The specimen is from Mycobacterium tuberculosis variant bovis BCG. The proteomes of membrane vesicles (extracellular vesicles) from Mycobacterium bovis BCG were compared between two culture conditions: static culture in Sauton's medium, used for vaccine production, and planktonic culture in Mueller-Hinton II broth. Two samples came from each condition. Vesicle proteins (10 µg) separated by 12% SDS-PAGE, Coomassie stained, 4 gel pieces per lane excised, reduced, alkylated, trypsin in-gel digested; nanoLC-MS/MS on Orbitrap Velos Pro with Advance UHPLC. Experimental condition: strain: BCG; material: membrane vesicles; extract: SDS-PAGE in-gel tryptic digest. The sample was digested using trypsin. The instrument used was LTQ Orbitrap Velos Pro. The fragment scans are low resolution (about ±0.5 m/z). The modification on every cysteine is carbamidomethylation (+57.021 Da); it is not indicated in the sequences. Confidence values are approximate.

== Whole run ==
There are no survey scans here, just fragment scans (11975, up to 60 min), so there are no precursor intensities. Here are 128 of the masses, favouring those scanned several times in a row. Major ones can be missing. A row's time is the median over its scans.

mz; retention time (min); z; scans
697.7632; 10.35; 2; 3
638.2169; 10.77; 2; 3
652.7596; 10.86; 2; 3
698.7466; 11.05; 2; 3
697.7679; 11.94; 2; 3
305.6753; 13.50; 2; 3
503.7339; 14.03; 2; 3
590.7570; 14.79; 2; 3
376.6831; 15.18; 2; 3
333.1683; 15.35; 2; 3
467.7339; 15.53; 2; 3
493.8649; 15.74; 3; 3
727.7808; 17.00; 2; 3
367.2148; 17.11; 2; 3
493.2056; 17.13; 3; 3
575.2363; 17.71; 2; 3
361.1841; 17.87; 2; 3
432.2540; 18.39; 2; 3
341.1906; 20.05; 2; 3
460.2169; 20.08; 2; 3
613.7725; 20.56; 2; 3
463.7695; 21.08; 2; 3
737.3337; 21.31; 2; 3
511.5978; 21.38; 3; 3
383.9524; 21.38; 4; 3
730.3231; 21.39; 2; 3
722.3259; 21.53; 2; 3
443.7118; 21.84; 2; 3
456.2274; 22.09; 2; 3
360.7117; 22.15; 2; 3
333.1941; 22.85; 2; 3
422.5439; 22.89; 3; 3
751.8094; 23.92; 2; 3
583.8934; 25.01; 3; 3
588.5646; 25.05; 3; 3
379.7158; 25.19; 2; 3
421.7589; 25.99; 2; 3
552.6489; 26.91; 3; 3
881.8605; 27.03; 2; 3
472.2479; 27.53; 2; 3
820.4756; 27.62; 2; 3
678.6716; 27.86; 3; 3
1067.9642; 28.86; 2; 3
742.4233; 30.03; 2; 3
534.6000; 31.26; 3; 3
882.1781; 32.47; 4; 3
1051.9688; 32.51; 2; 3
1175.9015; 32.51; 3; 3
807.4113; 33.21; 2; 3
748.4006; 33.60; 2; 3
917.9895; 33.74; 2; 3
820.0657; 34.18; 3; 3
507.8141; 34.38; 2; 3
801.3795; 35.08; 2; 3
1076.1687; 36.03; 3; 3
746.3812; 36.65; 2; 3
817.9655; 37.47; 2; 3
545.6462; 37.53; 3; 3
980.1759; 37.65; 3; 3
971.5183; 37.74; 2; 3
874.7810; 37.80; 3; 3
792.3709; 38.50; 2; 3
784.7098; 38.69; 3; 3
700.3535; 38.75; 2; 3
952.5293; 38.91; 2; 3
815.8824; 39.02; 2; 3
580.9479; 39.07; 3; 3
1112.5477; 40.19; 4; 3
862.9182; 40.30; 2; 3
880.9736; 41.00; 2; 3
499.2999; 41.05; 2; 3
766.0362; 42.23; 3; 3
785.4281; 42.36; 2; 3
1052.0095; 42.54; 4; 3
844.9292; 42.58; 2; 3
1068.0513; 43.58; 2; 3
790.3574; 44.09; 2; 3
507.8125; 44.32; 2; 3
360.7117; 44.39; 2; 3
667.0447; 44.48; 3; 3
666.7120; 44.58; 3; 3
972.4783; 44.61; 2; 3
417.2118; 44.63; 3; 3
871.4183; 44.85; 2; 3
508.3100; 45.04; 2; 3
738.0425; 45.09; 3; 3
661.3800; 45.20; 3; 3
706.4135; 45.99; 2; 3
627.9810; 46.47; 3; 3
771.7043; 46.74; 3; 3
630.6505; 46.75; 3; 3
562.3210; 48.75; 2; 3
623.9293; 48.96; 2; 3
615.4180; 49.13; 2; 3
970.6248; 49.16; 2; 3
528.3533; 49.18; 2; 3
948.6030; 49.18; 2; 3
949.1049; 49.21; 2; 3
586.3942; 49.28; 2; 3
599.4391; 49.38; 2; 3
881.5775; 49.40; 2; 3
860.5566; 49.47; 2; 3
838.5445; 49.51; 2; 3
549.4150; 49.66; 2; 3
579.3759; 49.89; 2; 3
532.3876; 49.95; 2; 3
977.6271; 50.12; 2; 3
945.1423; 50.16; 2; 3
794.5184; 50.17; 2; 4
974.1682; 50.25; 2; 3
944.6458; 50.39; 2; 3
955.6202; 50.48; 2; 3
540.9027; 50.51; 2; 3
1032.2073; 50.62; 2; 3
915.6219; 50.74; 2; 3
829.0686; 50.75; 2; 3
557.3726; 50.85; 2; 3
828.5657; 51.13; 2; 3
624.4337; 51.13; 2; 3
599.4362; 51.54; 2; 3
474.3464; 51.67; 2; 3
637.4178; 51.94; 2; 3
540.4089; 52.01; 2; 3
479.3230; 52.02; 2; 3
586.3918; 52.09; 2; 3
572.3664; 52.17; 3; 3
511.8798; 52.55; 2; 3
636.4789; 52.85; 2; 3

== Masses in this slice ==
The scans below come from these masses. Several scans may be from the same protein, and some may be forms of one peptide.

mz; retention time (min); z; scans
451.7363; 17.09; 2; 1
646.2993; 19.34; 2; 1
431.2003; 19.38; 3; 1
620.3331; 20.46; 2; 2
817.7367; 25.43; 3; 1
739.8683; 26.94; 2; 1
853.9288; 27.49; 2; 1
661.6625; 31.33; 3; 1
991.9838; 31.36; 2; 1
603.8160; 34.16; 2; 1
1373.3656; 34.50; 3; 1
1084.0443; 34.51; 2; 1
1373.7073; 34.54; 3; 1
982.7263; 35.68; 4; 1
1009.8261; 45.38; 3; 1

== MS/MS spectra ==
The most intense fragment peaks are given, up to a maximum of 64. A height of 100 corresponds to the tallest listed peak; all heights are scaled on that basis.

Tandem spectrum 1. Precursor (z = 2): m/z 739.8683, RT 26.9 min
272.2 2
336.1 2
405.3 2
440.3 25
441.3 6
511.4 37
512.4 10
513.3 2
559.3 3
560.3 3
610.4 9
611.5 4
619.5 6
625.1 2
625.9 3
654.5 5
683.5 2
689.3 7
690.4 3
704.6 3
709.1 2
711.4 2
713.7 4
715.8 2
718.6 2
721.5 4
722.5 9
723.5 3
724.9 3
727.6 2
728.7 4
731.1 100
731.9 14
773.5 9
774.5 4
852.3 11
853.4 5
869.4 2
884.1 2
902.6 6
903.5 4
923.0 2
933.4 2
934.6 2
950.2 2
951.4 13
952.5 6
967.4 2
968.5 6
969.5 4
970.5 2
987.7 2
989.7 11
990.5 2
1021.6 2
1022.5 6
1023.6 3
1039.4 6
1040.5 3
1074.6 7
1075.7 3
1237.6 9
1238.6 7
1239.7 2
Peak annotations: 731.1 = prec-H2O^2, 511.4 = y5, 440.3 = y4, 951.4 = b8-NH3, 852.3 = b7-NH3, 512.4 = y5 M+1, 1237.6 = y11, 610.4 = y6, 773.5 = y7, 1074.6 = y10, 689.3 = b6-NH3, 1238.6 = y11 M+1, 968.5 = b8, 441.3 = y4 M+1, 902.6 = y8, 1039.4 = b9, 952.5 = b8-NH3 M+1, 619.5 = y11^2, 1022.5 = b9-NH3, 853.4 = b7-NH3 M+1, 969.5 = b8 M+1, 774.5 = y7 M+1, 903.5 = y8 M+1, 611.5 = y6 M+1, 559.3 = b5-H2O, 1023.6 = b9-NH3 M+1, 1075.7 = y10 M+1, 690.4 = b6-NH3 M+1, 1040.5 = b9 M+1, 869.4 = b7, 272.2 = y2
Assignment: QLYGDEYVAPAPR
Certainty: 99%
Other contenders: -
Protein: DNA topoisomerase 1 (topA, P9WG49)

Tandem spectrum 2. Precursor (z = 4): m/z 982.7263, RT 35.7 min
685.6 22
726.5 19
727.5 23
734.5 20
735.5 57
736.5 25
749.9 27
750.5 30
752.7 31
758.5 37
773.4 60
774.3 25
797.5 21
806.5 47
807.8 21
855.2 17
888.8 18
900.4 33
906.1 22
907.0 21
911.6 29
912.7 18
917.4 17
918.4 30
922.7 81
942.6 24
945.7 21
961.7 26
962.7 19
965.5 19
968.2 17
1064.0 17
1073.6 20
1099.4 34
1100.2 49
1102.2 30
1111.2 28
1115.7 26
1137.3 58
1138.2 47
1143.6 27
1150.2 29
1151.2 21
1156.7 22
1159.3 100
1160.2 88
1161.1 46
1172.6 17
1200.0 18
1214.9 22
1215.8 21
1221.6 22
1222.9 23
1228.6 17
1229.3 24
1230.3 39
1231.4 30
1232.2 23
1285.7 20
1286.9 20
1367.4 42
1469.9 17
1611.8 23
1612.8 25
Peak annotations: 1159.3 = y21^2, 735.5 = b7, 806.5 = b14^2, 1230.3 = b22^2, 749.9 = b13^2, 1143.6 = y10, 736.5 = b7 M+1, 1612.8 = b29^2, 1611.8 = b14, 685.6 = b12^2, 945.7 = y8, 1469.9 = y13, 855.2 = b15^2
Assignment: IEPQAPVDKDLYELPPEEAASIPQTPTQLSDVIDR plus an iron(III) ion in place of three protons (+52.911 Da), site not determined
Certainty: 40%
Other contenders: -
Protein: Glutamine synthetase (glnA1, P9WN39), if the peptide is right

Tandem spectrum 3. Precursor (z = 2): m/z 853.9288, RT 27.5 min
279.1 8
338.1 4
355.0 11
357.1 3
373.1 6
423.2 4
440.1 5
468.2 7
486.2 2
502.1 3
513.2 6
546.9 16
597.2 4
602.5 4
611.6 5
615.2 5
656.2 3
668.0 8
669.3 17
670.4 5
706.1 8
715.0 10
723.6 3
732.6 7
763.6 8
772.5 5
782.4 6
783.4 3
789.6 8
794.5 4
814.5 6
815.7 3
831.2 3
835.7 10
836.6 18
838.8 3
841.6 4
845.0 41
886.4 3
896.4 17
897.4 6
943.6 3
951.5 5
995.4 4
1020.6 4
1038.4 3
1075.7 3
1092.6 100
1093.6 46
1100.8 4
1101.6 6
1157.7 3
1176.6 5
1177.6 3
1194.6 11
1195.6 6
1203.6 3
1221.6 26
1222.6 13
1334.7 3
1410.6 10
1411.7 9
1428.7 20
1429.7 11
Peak annotations: 1092.6 = y9, 1093.6 = y9 M+1, 845.0 = prec-H2O^2, 1221.6 = y10, 1428.7 = b12, 896.4 = y7, 669.3 = y5, 546.9 = y9^2, 1222.6 = y10 M+1, 1194.6 = b10, 1429.7 = b12 M+1, 355.0 = b3-H2O, 1410.6 = b12-H2O, 715.0 = b12^2, 279.1 = y2, 468.2 = b4-H2O, 782.4 = y6, 1195.6 = b10 M+1, 373.1 = b3, 513.2 = y4, 615.2 = b5, 1176.6 = b10-H2O, 670.4 = y5 M+1, 597.2 = b5-H2O, 1020.6 = b9-H2O, 995.4 = y8, 1334.7 = y11, 1038.4 = b9, 1203.6 = y10-H2O, 486.2 = b4
Assignment: ENEIEPVNIRPHPY
Certainty: 99%
Other contenders: -
Protein: Glutamine synthetase (glnA1, P9WN39)

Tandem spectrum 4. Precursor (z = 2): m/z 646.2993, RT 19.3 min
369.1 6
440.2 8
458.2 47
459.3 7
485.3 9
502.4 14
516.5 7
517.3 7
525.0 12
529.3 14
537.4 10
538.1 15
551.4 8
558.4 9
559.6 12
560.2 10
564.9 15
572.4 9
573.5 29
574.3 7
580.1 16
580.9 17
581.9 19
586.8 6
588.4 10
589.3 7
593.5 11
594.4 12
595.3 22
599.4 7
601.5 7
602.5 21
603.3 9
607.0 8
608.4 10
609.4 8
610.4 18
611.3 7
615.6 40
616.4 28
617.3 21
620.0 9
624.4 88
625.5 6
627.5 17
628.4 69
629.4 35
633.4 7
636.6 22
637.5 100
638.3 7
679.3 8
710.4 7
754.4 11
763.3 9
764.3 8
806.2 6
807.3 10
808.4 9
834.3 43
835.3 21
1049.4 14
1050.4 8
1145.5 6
Peak annotations: nothing assigned
Assignment: unknown

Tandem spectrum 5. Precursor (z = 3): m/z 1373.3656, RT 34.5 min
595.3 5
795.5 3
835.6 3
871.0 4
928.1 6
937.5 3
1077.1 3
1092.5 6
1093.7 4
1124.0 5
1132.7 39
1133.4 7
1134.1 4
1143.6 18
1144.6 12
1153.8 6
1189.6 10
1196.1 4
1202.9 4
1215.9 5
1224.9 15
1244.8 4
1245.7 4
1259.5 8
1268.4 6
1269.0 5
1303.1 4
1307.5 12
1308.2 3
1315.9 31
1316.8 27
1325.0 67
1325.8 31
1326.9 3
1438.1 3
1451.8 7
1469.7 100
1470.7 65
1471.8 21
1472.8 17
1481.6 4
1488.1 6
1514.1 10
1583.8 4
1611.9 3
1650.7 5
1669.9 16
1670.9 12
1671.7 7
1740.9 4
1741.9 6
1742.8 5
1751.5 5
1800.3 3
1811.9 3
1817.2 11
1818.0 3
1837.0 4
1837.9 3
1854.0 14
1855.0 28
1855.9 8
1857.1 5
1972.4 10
Peak annotations: 1469.7 = y13, 1325.0 = b24^2, 1470.7 = y13 M+1, 1132.7 = y21^2, 1855.0 = b16, 1143.6 = y10, 1669.9 = y15, 1224.9 = b22^2, 1670.9 = y15 M+1, 1144.6 = y10 M+1, 1817.2 = y33^2, 1189.6 = b21^2 or y22^2, 1972.4 = b36^2, 1855.9 = b16 M+1, 1451.8 = y13-H2O, 1741.9 = b15, 928.1 = b16^2, 1751.5 = b32^2, 1742.8 = b15 M+1, 871.0 = y16^2, 1740.9 = y16, 1837.0 = b16-H2O, 835.6 = y15^2, 1811.9 = y17
Assignment: NKIEPQ[+0.9840]APVDKDLYELPPEEAASIPQTPTQLSDVIDR
Certainty: 30%
Other contenders: N[+0.9840]KIEPQAPVDKDLYELPPEEAASIPQTPTQLSDVIDR [20%]; NKIEPQAPVDKDLYELPPEEAASIPQ[+0.9840]TPTQLSDVIDR [10%]
These differ only in where the modification sits.
Protein: Glutamine synthetase (glnA1, P9WN39), if the peptide is right

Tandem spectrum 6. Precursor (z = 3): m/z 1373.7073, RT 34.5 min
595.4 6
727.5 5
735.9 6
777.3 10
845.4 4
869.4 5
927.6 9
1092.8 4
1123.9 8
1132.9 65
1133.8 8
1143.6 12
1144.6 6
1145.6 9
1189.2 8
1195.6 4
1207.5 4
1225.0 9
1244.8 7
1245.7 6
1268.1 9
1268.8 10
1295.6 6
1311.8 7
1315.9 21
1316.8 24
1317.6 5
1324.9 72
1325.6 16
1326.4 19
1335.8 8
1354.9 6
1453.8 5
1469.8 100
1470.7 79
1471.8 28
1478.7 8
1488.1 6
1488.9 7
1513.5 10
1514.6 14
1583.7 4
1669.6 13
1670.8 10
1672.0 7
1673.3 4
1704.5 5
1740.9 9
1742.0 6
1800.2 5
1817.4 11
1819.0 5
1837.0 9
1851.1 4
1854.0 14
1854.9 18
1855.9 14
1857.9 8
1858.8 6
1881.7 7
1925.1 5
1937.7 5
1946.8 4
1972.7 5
Peak annotations: 1470.7 = y13, 1324.9 = b24^2, 1132.9 = y21^2, 1471.8 = y13 M+1, 1315.9 = b24-H2O^2, 1854.9 = b16 M+1, 1854.0 = b16, 1669.6 = y30^2, 1143.6 = y10, 1817.4 = y33^2, 1513.5 = y27^2, 1670.8 = y15, 927.6 = b16^2, 1837.0 = b16-NH3, 1225.0 = b22^2, 1740.9 = b15, 1268.1 = b23^2, 1335.8 = y24^2, 1189.2 = b21^2, 1672.0 = y15 M+1, 735.9 = y13^2, 1488.1 = b27^2, 1972.7 = b36^2, 1583.7 = y14
Assignment: NKIEPQAPVDKDLYELPPEEAASIPQ[+0.9840]TPTQLSDVIDR isolated at M+1
Certainty: 65%
Other contenders: NKIEPQAPVDKDLYELPPEEAASIPQTPTQ[+0.9840]LSDVIDR isolated at M+1 [20%]
Protein: Glutamine synthetase (glnA1, P9WN39)

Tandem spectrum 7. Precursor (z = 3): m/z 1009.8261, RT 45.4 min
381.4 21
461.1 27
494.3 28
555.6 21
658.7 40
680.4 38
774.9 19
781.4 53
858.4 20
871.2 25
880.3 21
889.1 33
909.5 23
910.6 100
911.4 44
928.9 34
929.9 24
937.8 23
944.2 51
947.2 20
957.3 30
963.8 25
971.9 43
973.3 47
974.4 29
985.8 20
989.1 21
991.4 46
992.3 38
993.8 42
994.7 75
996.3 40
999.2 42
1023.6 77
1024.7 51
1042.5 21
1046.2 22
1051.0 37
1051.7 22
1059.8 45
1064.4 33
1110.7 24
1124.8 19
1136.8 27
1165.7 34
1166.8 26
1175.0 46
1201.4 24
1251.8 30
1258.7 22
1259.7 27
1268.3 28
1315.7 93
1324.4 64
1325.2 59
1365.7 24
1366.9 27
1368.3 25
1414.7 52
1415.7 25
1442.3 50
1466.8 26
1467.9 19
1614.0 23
Peak annotations: 910.6 = y7, 1315.7 = b12, 1023.6 = y8, 1324.4 = b23^2, 781.4 = y6, 1414.7 = b13, 1024.7 = y8 M+1, 1175.0 = b21^2, 1059.8 = b19^2, 911.4 = y7 M+1, 658.7 = b12^2, 680.4 = y5, 1165.7 = b21-H2O^2, 889.1 = b16^2, 1251.8 = y10, 494.3 = y4, 1136.8 = y9, 1466.8 = y12, 1415.7 = b13 M+1, 1365.7 = y11, 1614.0 = y13, 1258.7 = b11 or b22-H2O^2, 381.4 = y3, 858.4 = b7, 1467.9 = y12 M+1
Assignment: LEADHEYLTEGGVFTNDLIETWISFK
Certainty: 99%
Other contenders: -
Protein: Glutamine synthetase (glnA1, P9WN39)

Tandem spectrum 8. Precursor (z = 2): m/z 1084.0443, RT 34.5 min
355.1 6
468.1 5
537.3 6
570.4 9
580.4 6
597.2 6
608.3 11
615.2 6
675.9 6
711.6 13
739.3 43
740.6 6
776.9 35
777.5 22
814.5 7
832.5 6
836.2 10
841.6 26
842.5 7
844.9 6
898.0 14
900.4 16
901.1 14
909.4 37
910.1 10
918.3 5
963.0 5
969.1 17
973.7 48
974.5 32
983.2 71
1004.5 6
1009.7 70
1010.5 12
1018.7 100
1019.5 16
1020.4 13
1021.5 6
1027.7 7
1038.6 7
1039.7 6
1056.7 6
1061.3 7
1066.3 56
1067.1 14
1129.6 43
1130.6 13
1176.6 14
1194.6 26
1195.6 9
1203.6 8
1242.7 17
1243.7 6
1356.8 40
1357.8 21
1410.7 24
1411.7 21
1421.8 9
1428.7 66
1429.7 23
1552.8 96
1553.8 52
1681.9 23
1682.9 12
Compared with scan 3, the neutral mass is about 460.23 Da heavier. The peaks in common include scan 3's b5, b9, b10 and b12. Moved by the same mass: that scan's y2 to 739.3 (y6 here), y4 to 973.7 (y8 here), y5 to 1129.6 (y9 here), y6 to 1242.7 (y10 here), y7 to 1356.8 (y11 here).
Peak annotations: 1018.7 = b17^2, 1552.8 = y13, 983.2 = b16^2, 1428.7 = b12, 1553.8 = y13 M+1, 973.7 = y8, 739.3 = y6, 1129.6 = y9, 1356.8 = y11, 909.4 = b15^2, 776.9 = y13^2, 974.5 = y8 M+1, 1194.6 = b10, 841.6 = y14^2, 1410.7 = b12-H2O, 1681.9 = y14, 1429.7 = b12 M+1, 1411.7 = b12-H2O M+1, 1357.8 = y11 M+1, 1242.7 = y10, 898.0 = y15^2, 1176.6 = b10-H2O, 1130.6 = y9 M+1, 1682.9 = y14 M+1, 1195.6 = b10 M+1, 1038.6 = b9, 1243.7 = y10 M+1, 597.2 = b5-H2O, 832.5 = y14-H2O^2, 844.9 = b14^2, 1039.7 = b9 M+1, 615.2 = b5, 355.1 = b3-H2O, 468.1 = b4-H2O
Assignment: ENEIEPVNIRPHPYEFAL
Certainty: 99%
Other contenders: -
Protein: Glutamine synthetase (glnA1, P9WN39)

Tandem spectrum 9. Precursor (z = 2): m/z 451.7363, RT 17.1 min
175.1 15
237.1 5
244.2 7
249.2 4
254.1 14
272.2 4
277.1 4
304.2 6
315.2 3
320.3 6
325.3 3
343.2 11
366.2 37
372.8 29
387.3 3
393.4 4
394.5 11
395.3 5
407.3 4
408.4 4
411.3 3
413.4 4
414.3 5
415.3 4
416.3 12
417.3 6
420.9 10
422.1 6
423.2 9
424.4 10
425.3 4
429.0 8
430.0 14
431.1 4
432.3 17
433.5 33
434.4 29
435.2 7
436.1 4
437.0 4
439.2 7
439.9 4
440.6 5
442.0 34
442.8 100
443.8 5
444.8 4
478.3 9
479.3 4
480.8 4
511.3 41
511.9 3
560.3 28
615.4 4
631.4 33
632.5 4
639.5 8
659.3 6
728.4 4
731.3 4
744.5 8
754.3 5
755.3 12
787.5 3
Peak annotations: 442.8 = prec-H2O^2, 631.4 = y5, 372.8 = y6^2, 560.3 = y4, 432.3 = y3, 175.1 = y1, 254.1 = b3-H2O, 343.2 = b4, 423.2 = y7^2, 744.5 = y6, 244.2 = a3, 304.2 = y2, 272.2 = b3, 728.4 = b7, 632.5 = y5 M+1, 325.3 = b4-H2O, 315.2 = a4
Assignment: GTLAQQER
Certainty: 99%
Other contenders: -
Protein: Acyl-CoA dehydrogenase (fadE21, A0A045JGW2)

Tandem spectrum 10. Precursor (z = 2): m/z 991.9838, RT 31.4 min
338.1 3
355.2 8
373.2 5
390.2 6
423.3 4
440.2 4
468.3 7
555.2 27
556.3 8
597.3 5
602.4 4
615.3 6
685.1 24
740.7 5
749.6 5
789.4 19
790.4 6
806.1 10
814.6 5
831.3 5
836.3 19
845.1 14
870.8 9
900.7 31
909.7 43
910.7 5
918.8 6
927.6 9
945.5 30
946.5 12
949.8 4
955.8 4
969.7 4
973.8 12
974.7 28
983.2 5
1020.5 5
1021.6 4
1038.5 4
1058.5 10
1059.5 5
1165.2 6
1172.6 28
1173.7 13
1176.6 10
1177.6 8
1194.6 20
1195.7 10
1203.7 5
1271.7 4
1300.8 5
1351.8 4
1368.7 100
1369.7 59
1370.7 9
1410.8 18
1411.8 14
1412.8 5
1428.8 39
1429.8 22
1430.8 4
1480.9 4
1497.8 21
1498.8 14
Compared with scan 8, this peptide measures about 184.12 Da lighter. Recurring here: scan 8's b5, b9, b10, b12, b14^2 and b15^2. Moved by the same mass: scan 8's y6 to 555.2 (y4 here), y8 to 789.4 (y6 here), y9 to 945.5 (y7 here), y10 to 1058.5 (y8 here), y11 to 1172.6 (y9 here).
Peak annotations: 1368.7 = y11, 1369.7 = y11 M+1, 909.7 = b15^2, 1428.8 = b12, 945.5 = y7, 1172.6 = y9, 555.2 = y4, 685.1 = y11^2, 1429.8 = b12 M+1, 1497.8 = y12, 1194.6 = b10, 789.4 = y6, 1410.8 = b12-H2O, 1498.8 = y12 M+1, 845.1 = b14^2, 1173.7 = y9 M+1, 946.5 = y7 M+1, 806.1 = y13^2, 1195.7 = b10 M+1, 1176.6 = b10-H2O, 1058.5 = y8, 927.6 = y15^2, 870.8 = y14^2, 556.3 = y4 M+1, 355.2 = b3-H2O, 468.3 = b4-H2O, 615.3 = b5, 790.4 = y6 M+1, 1059.5 = y8 M+1, 983.2 = prec-H2O^2, 749.6 = y12^2, 1020.5 = b9-H2O, 597.3 = b5-H2O, 373.2 = b3, 1038.5 = b9, 440.2 = y3-H2O, 1271.7 = y10
Assignment: ENEIEPVNIRPHPYEF
Certainty: 99%
Other contenders: -
Protein: Glutamine synthetase (glnA1, P9WN39)

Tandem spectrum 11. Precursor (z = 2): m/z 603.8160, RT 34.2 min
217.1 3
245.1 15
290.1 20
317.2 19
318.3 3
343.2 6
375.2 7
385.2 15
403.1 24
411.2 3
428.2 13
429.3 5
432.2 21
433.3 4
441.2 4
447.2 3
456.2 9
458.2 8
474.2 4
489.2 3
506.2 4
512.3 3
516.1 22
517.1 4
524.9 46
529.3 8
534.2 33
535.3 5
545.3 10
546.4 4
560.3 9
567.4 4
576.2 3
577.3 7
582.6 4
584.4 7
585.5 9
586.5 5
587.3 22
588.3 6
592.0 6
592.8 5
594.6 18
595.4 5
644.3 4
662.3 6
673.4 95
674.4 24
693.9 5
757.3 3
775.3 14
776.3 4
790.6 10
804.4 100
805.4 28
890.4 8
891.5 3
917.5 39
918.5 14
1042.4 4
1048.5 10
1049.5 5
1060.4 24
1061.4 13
Peak annotations: 804.4 = y8, 673.4 = y7, 524.9 = y10^2, 917.5 = y9, 534.2 = b5, 805.4 = y8 M+1, 1060.4 = b11, 674.4 = y7 M+1, 403.1 = b4, 516.1 = b5-H2O, 587.3 = b6-H2O, 432.2 = y4, 290.1 = b3, 317.2 = y3, 594.6 = prec-H2O^2, 385.2 = b4-H2O, 918.5 = y9 M+1, 775.3 = b8, 1061.4 = b11 M+1, 1048.5 = y10, 545.3 = y5, 560.3 = y11^2, 890.4 = b9, 375.2 = a4, 577.3 = a6, 584.4 = y6-H2O, 588.3 = b6-H2O M+1, 662.3 = b7, 535.3 = b5 M+1, 1049.5 = y10 M+1, 1042.4 = b11-H2O, 776.3 = b8 M+1, 506.2 = a5, 546.4 = y5 M+1, 517.1 = b5-H2O M+1, 644.3 = b7-H2O, 433.3 = y4 M+1, 891.5 = b9 M+1, 757.3 = b8-H2O
Assignment: SAMLMAGLDGIK
Certainty: 99%
Other contenders: -
Protein: Glutamine synthetase (glnA1, P9WN39)

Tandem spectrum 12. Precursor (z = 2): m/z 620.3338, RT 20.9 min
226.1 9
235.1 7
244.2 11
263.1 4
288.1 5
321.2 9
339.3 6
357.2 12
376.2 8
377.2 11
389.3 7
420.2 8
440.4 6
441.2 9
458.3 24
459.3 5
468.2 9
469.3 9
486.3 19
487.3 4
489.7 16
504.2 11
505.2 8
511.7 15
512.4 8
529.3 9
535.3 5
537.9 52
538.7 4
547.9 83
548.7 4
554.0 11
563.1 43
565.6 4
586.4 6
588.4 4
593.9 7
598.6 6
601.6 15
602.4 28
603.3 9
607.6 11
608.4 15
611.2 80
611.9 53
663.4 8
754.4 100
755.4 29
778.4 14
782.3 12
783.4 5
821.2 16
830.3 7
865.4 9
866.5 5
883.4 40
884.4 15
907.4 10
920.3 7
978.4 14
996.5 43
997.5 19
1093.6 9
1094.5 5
Peak annotations: 754.4 = y7, 611.2 = prec-H2O^2, 563.1 = y10^2, 996.5 = y9, 883.4 = y8, 755.4 = y7 M+1, 458.3 = y4, 997.5 = y9 M+1, 486.3 = b4, 884.4 = y8 M+1, 978.4 = b9, 357.2 = b3, 782.3 = b7, 244.2 = b2, 554.0 = y10-H2O^2, 529.3 = y5, 469.3 = b4-NH3, 1093.6 = b10, 226.1 = b2-H2O, 441.2 = y4-NH3, 865.4 = y8-H2O, 468.2 = b4-H2O, 339.3 = b3-H2O, 1094.5 = b10 M+1, 459.3 = y4 M+1, 783.4 = b7 M+1, 487.3 = b4 M+1
Assignment: N[+0.9840]KIEPQAPVDK
Certainty: 95%
Other contenders: -
Protein: Glutamine synthetase (glnA1, P9WN39)

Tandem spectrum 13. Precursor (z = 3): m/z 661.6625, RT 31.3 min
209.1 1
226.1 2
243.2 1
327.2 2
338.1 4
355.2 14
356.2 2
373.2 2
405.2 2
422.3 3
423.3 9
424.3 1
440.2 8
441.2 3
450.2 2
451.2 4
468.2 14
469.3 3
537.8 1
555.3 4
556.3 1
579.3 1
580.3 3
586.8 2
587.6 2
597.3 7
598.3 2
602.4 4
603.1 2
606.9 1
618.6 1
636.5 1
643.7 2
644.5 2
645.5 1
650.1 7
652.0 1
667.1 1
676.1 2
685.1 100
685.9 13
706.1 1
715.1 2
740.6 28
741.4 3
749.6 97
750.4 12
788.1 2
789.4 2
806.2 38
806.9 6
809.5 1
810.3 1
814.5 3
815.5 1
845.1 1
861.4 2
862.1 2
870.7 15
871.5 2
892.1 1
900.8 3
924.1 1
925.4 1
Same neutral mass as scan 10, in a different charge state and at about the same time. Recurring here: scan 10's y4, y11^2, y12^2, y13^2 and y14^2.
Peak annotations: 685.1 = y11^2, 749.6 = y12^2, 806.2 = y13^2, 740.6 = y12-H2O^2, 870.7 = y14^2, 468.2 = b4-H2O, 355.2 = b3-H2O, 440.2 = y3-H2O, 597.3 = b5-H2O, 555.3 = y4, 441.2 = y3-H2O M+1, 226.1 = b2-H2O, 586.8 = y9^2, 598.3 = b5-H2O M+1, 556.3 = y4 M+1
Assignment: ENEIEPVNIRPHPYEF
Certainty: 99%
Other contenders: -
Protein: Glutamine synthetase (glnA1, P9WN39)

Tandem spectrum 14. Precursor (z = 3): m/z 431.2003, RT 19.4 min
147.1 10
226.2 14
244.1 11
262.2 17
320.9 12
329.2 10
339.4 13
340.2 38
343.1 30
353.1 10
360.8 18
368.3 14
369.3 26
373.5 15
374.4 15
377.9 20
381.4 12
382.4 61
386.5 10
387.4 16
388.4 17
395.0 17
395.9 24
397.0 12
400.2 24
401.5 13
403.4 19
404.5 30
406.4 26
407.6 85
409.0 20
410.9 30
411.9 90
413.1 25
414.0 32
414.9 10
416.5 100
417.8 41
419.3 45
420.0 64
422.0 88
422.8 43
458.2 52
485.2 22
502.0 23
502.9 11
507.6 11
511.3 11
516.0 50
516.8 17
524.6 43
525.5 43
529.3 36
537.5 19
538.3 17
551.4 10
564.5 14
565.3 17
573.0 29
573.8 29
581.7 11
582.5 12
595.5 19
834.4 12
Relative to scan 12, this peptide measures about 51.93 Da heavier. The peaks in common include scan 12's y4 and y5. Shifted by that mass: that scan's b7 to 834.4.
Peak annotations: 382.4 = b6^2, 458.2 = y4, 516.0 = b9^2, 529.3 = y5, 377.9 = y7^2, 262.2 = y2, 226.2 = b2-NH3, 834.4 = b7, 244.1 = y2-H2O, 147.1 = y1, 329.2 = y6^2
Assignment: NKIEPQAPVDK plus an iron(III) ion in place of three protons (+52.911 Da), site not determined
Certainty: 90%
Other contenders: -
Protein: Glutamine synthetase (glnA1, P9WN39)

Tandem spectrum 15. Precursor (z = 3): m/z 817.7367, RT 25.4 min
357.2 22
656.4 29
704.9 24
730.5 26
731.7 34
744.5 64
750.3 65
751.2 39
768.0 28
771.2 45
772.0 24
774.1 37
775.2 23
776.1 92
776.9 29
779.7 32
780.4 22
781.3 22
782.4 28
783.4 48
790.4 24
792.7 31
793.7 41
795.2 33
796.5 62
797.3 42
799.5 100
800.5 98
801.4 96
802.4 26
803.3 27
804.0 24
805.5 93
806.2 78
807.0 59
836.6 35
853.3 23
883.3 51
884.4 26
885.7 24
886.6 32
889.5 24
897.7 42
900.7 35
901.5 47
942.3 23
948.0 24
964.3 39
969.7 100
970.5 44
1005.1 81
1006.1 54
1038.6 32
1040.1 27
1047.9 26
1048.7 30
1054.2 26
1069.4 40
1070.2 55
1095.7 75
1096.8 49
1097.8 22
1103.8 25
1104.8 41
Peak annotations: 969.7 = y18^2, 1005.1 = y19^2, 744.5 = y14^2, 897.7 = b17^2, 1069.4 = y20^2, 964.3 = b9, 836.6 = y16^2, 1054.2 = b20^2, 948.0 = b18^2, 780.4 = b7
Assignment: NAQEAHEAIRPAGETFATPDAVR
Certainty: 90%
Other contenders: -
Protein: DNA topoisomerase 1 (topA, P9WG49)

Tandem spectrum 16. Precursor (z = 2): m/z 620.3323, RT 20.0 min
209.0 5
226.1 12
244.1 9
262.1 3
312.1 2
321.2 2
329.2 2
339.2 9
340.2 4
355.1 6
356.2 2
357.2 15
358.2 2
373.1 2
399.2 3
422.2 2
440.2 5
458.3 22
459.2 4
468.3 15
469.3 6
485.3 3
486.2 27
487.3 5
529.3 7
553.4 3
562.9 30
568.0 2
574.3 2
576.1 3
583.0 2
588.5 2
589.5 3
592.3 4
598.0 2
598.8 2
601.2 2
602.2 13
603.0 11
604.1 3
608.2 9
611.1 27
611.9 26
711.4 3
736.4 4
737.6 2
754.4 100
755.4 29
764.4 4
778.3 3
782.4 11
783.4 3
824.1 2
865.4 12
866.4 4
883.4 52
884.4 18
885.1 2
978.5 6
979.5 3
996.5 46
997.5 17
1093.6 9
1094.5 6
The same precursor as scan 12. Recurring here: scan 12's b7, b10, y4, y5, y7, y8, y9 and y10^2.
Peak annotations: 754.4 = y7, 883.4 = y8, 996.5 = y9, 562.9 = y10^2, 755.4 = y7 M+1, 486.2 = b4, 611.1 = prec-H2O^2, 458.3 = y4, 884.4 = y8 M+1, 997.5 = y9 M+1, 468.3 = b4-H2O, 357.2 = b3, 226.1 = b2-H2O, 865.4 = y8-H2O, 782.4 = b7, 1093.6 = b10, 339.2 = b3-H2O, 244.1 = b2, 529.3 = y5, 1094.5 = b10 M+1, 487.3 = b4 M+1, 459.2 = y4 M+1, 764.4 = b7-H2O, 736.4 = y7-H2O, 783.4 = b7 M+1, 262.1 = y2, 711.4 = b6, 358.2 = b3 M+1
Assignment: N[+0.9840]KIEPQAPVDK
Certainty: 95%
Other contenders: -
Protein: Glutamine synthetase (glnA1, P9WN39)

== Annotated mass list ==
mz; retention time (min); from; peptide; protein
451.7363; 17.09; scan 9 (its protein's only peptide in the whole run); GTLAQQER; fadE21 (rests on one peptide)
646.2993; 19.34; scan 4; unassigned; -
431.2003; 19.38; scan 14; NKIEPQAPVDK, carrying an iron(III) ion in place of three protons (+52.911 Da) at an undetermined site; glnA1
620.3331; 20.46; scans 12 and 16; N[+0.9840]KIEPQAPVDK; glnA1
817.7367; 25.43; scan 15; NAQEAHEAIRPAGETFATPDAVR; topA
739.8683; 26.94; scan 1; QLYGDEYVAPAPR; topA
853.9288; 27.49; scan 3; ENEIEPVNIRPHPY; glnA1
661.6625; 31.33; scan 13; ENEIEPVNIRPHPYEF; glnA1
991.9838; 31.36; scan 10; ENEIEPVNIRPHPYEF; glnA1
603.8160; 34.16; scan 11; SAMLMAGLDGIK; glnA1
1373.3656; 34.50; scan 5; NKIEPQ[+0.9840]APVDKDLYELPPEEAASIPQTPTQLSDVIDR (only a guess); glnA1, if the peptide is right
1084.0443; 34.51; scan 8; ENEIEPVNIRPHPYEFAL; glnA1
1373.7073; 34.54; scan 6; NKIEPQAPVDKDLYELPPEEAASIPQ[+0.9840]TPTQLSDVIDR isolated at M+1 (uncertain); glnA1
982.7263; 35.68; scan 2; IEPQAPVDKDLYELPPEEAASIPQTPTQLSDVIDR with an iron(III) ion in place of three protons (+52.911 Da); the site is not settled (only a guess); glnA1, if the peptide is right
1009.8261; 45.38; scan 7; LEADHEYLTEGGVFTNDLIETWISFK; glnA1

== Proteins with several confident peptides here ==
- Scans 1 and 15: 2 peptides of DNA topoisomerase 1 (topA, P9WG49). These scans cover residues 364-376 and 384-406 of its 934 residues.
- Scans 3, 6, 7, 8, 10, 11, 12, 13, 14 and 16: 7 peptides of Glutamine synthetase (glnA1, P9WN39). These scans cover residues 381-455 and 457-474 of its 478 residues. Scans 2 and 5 may belong here too.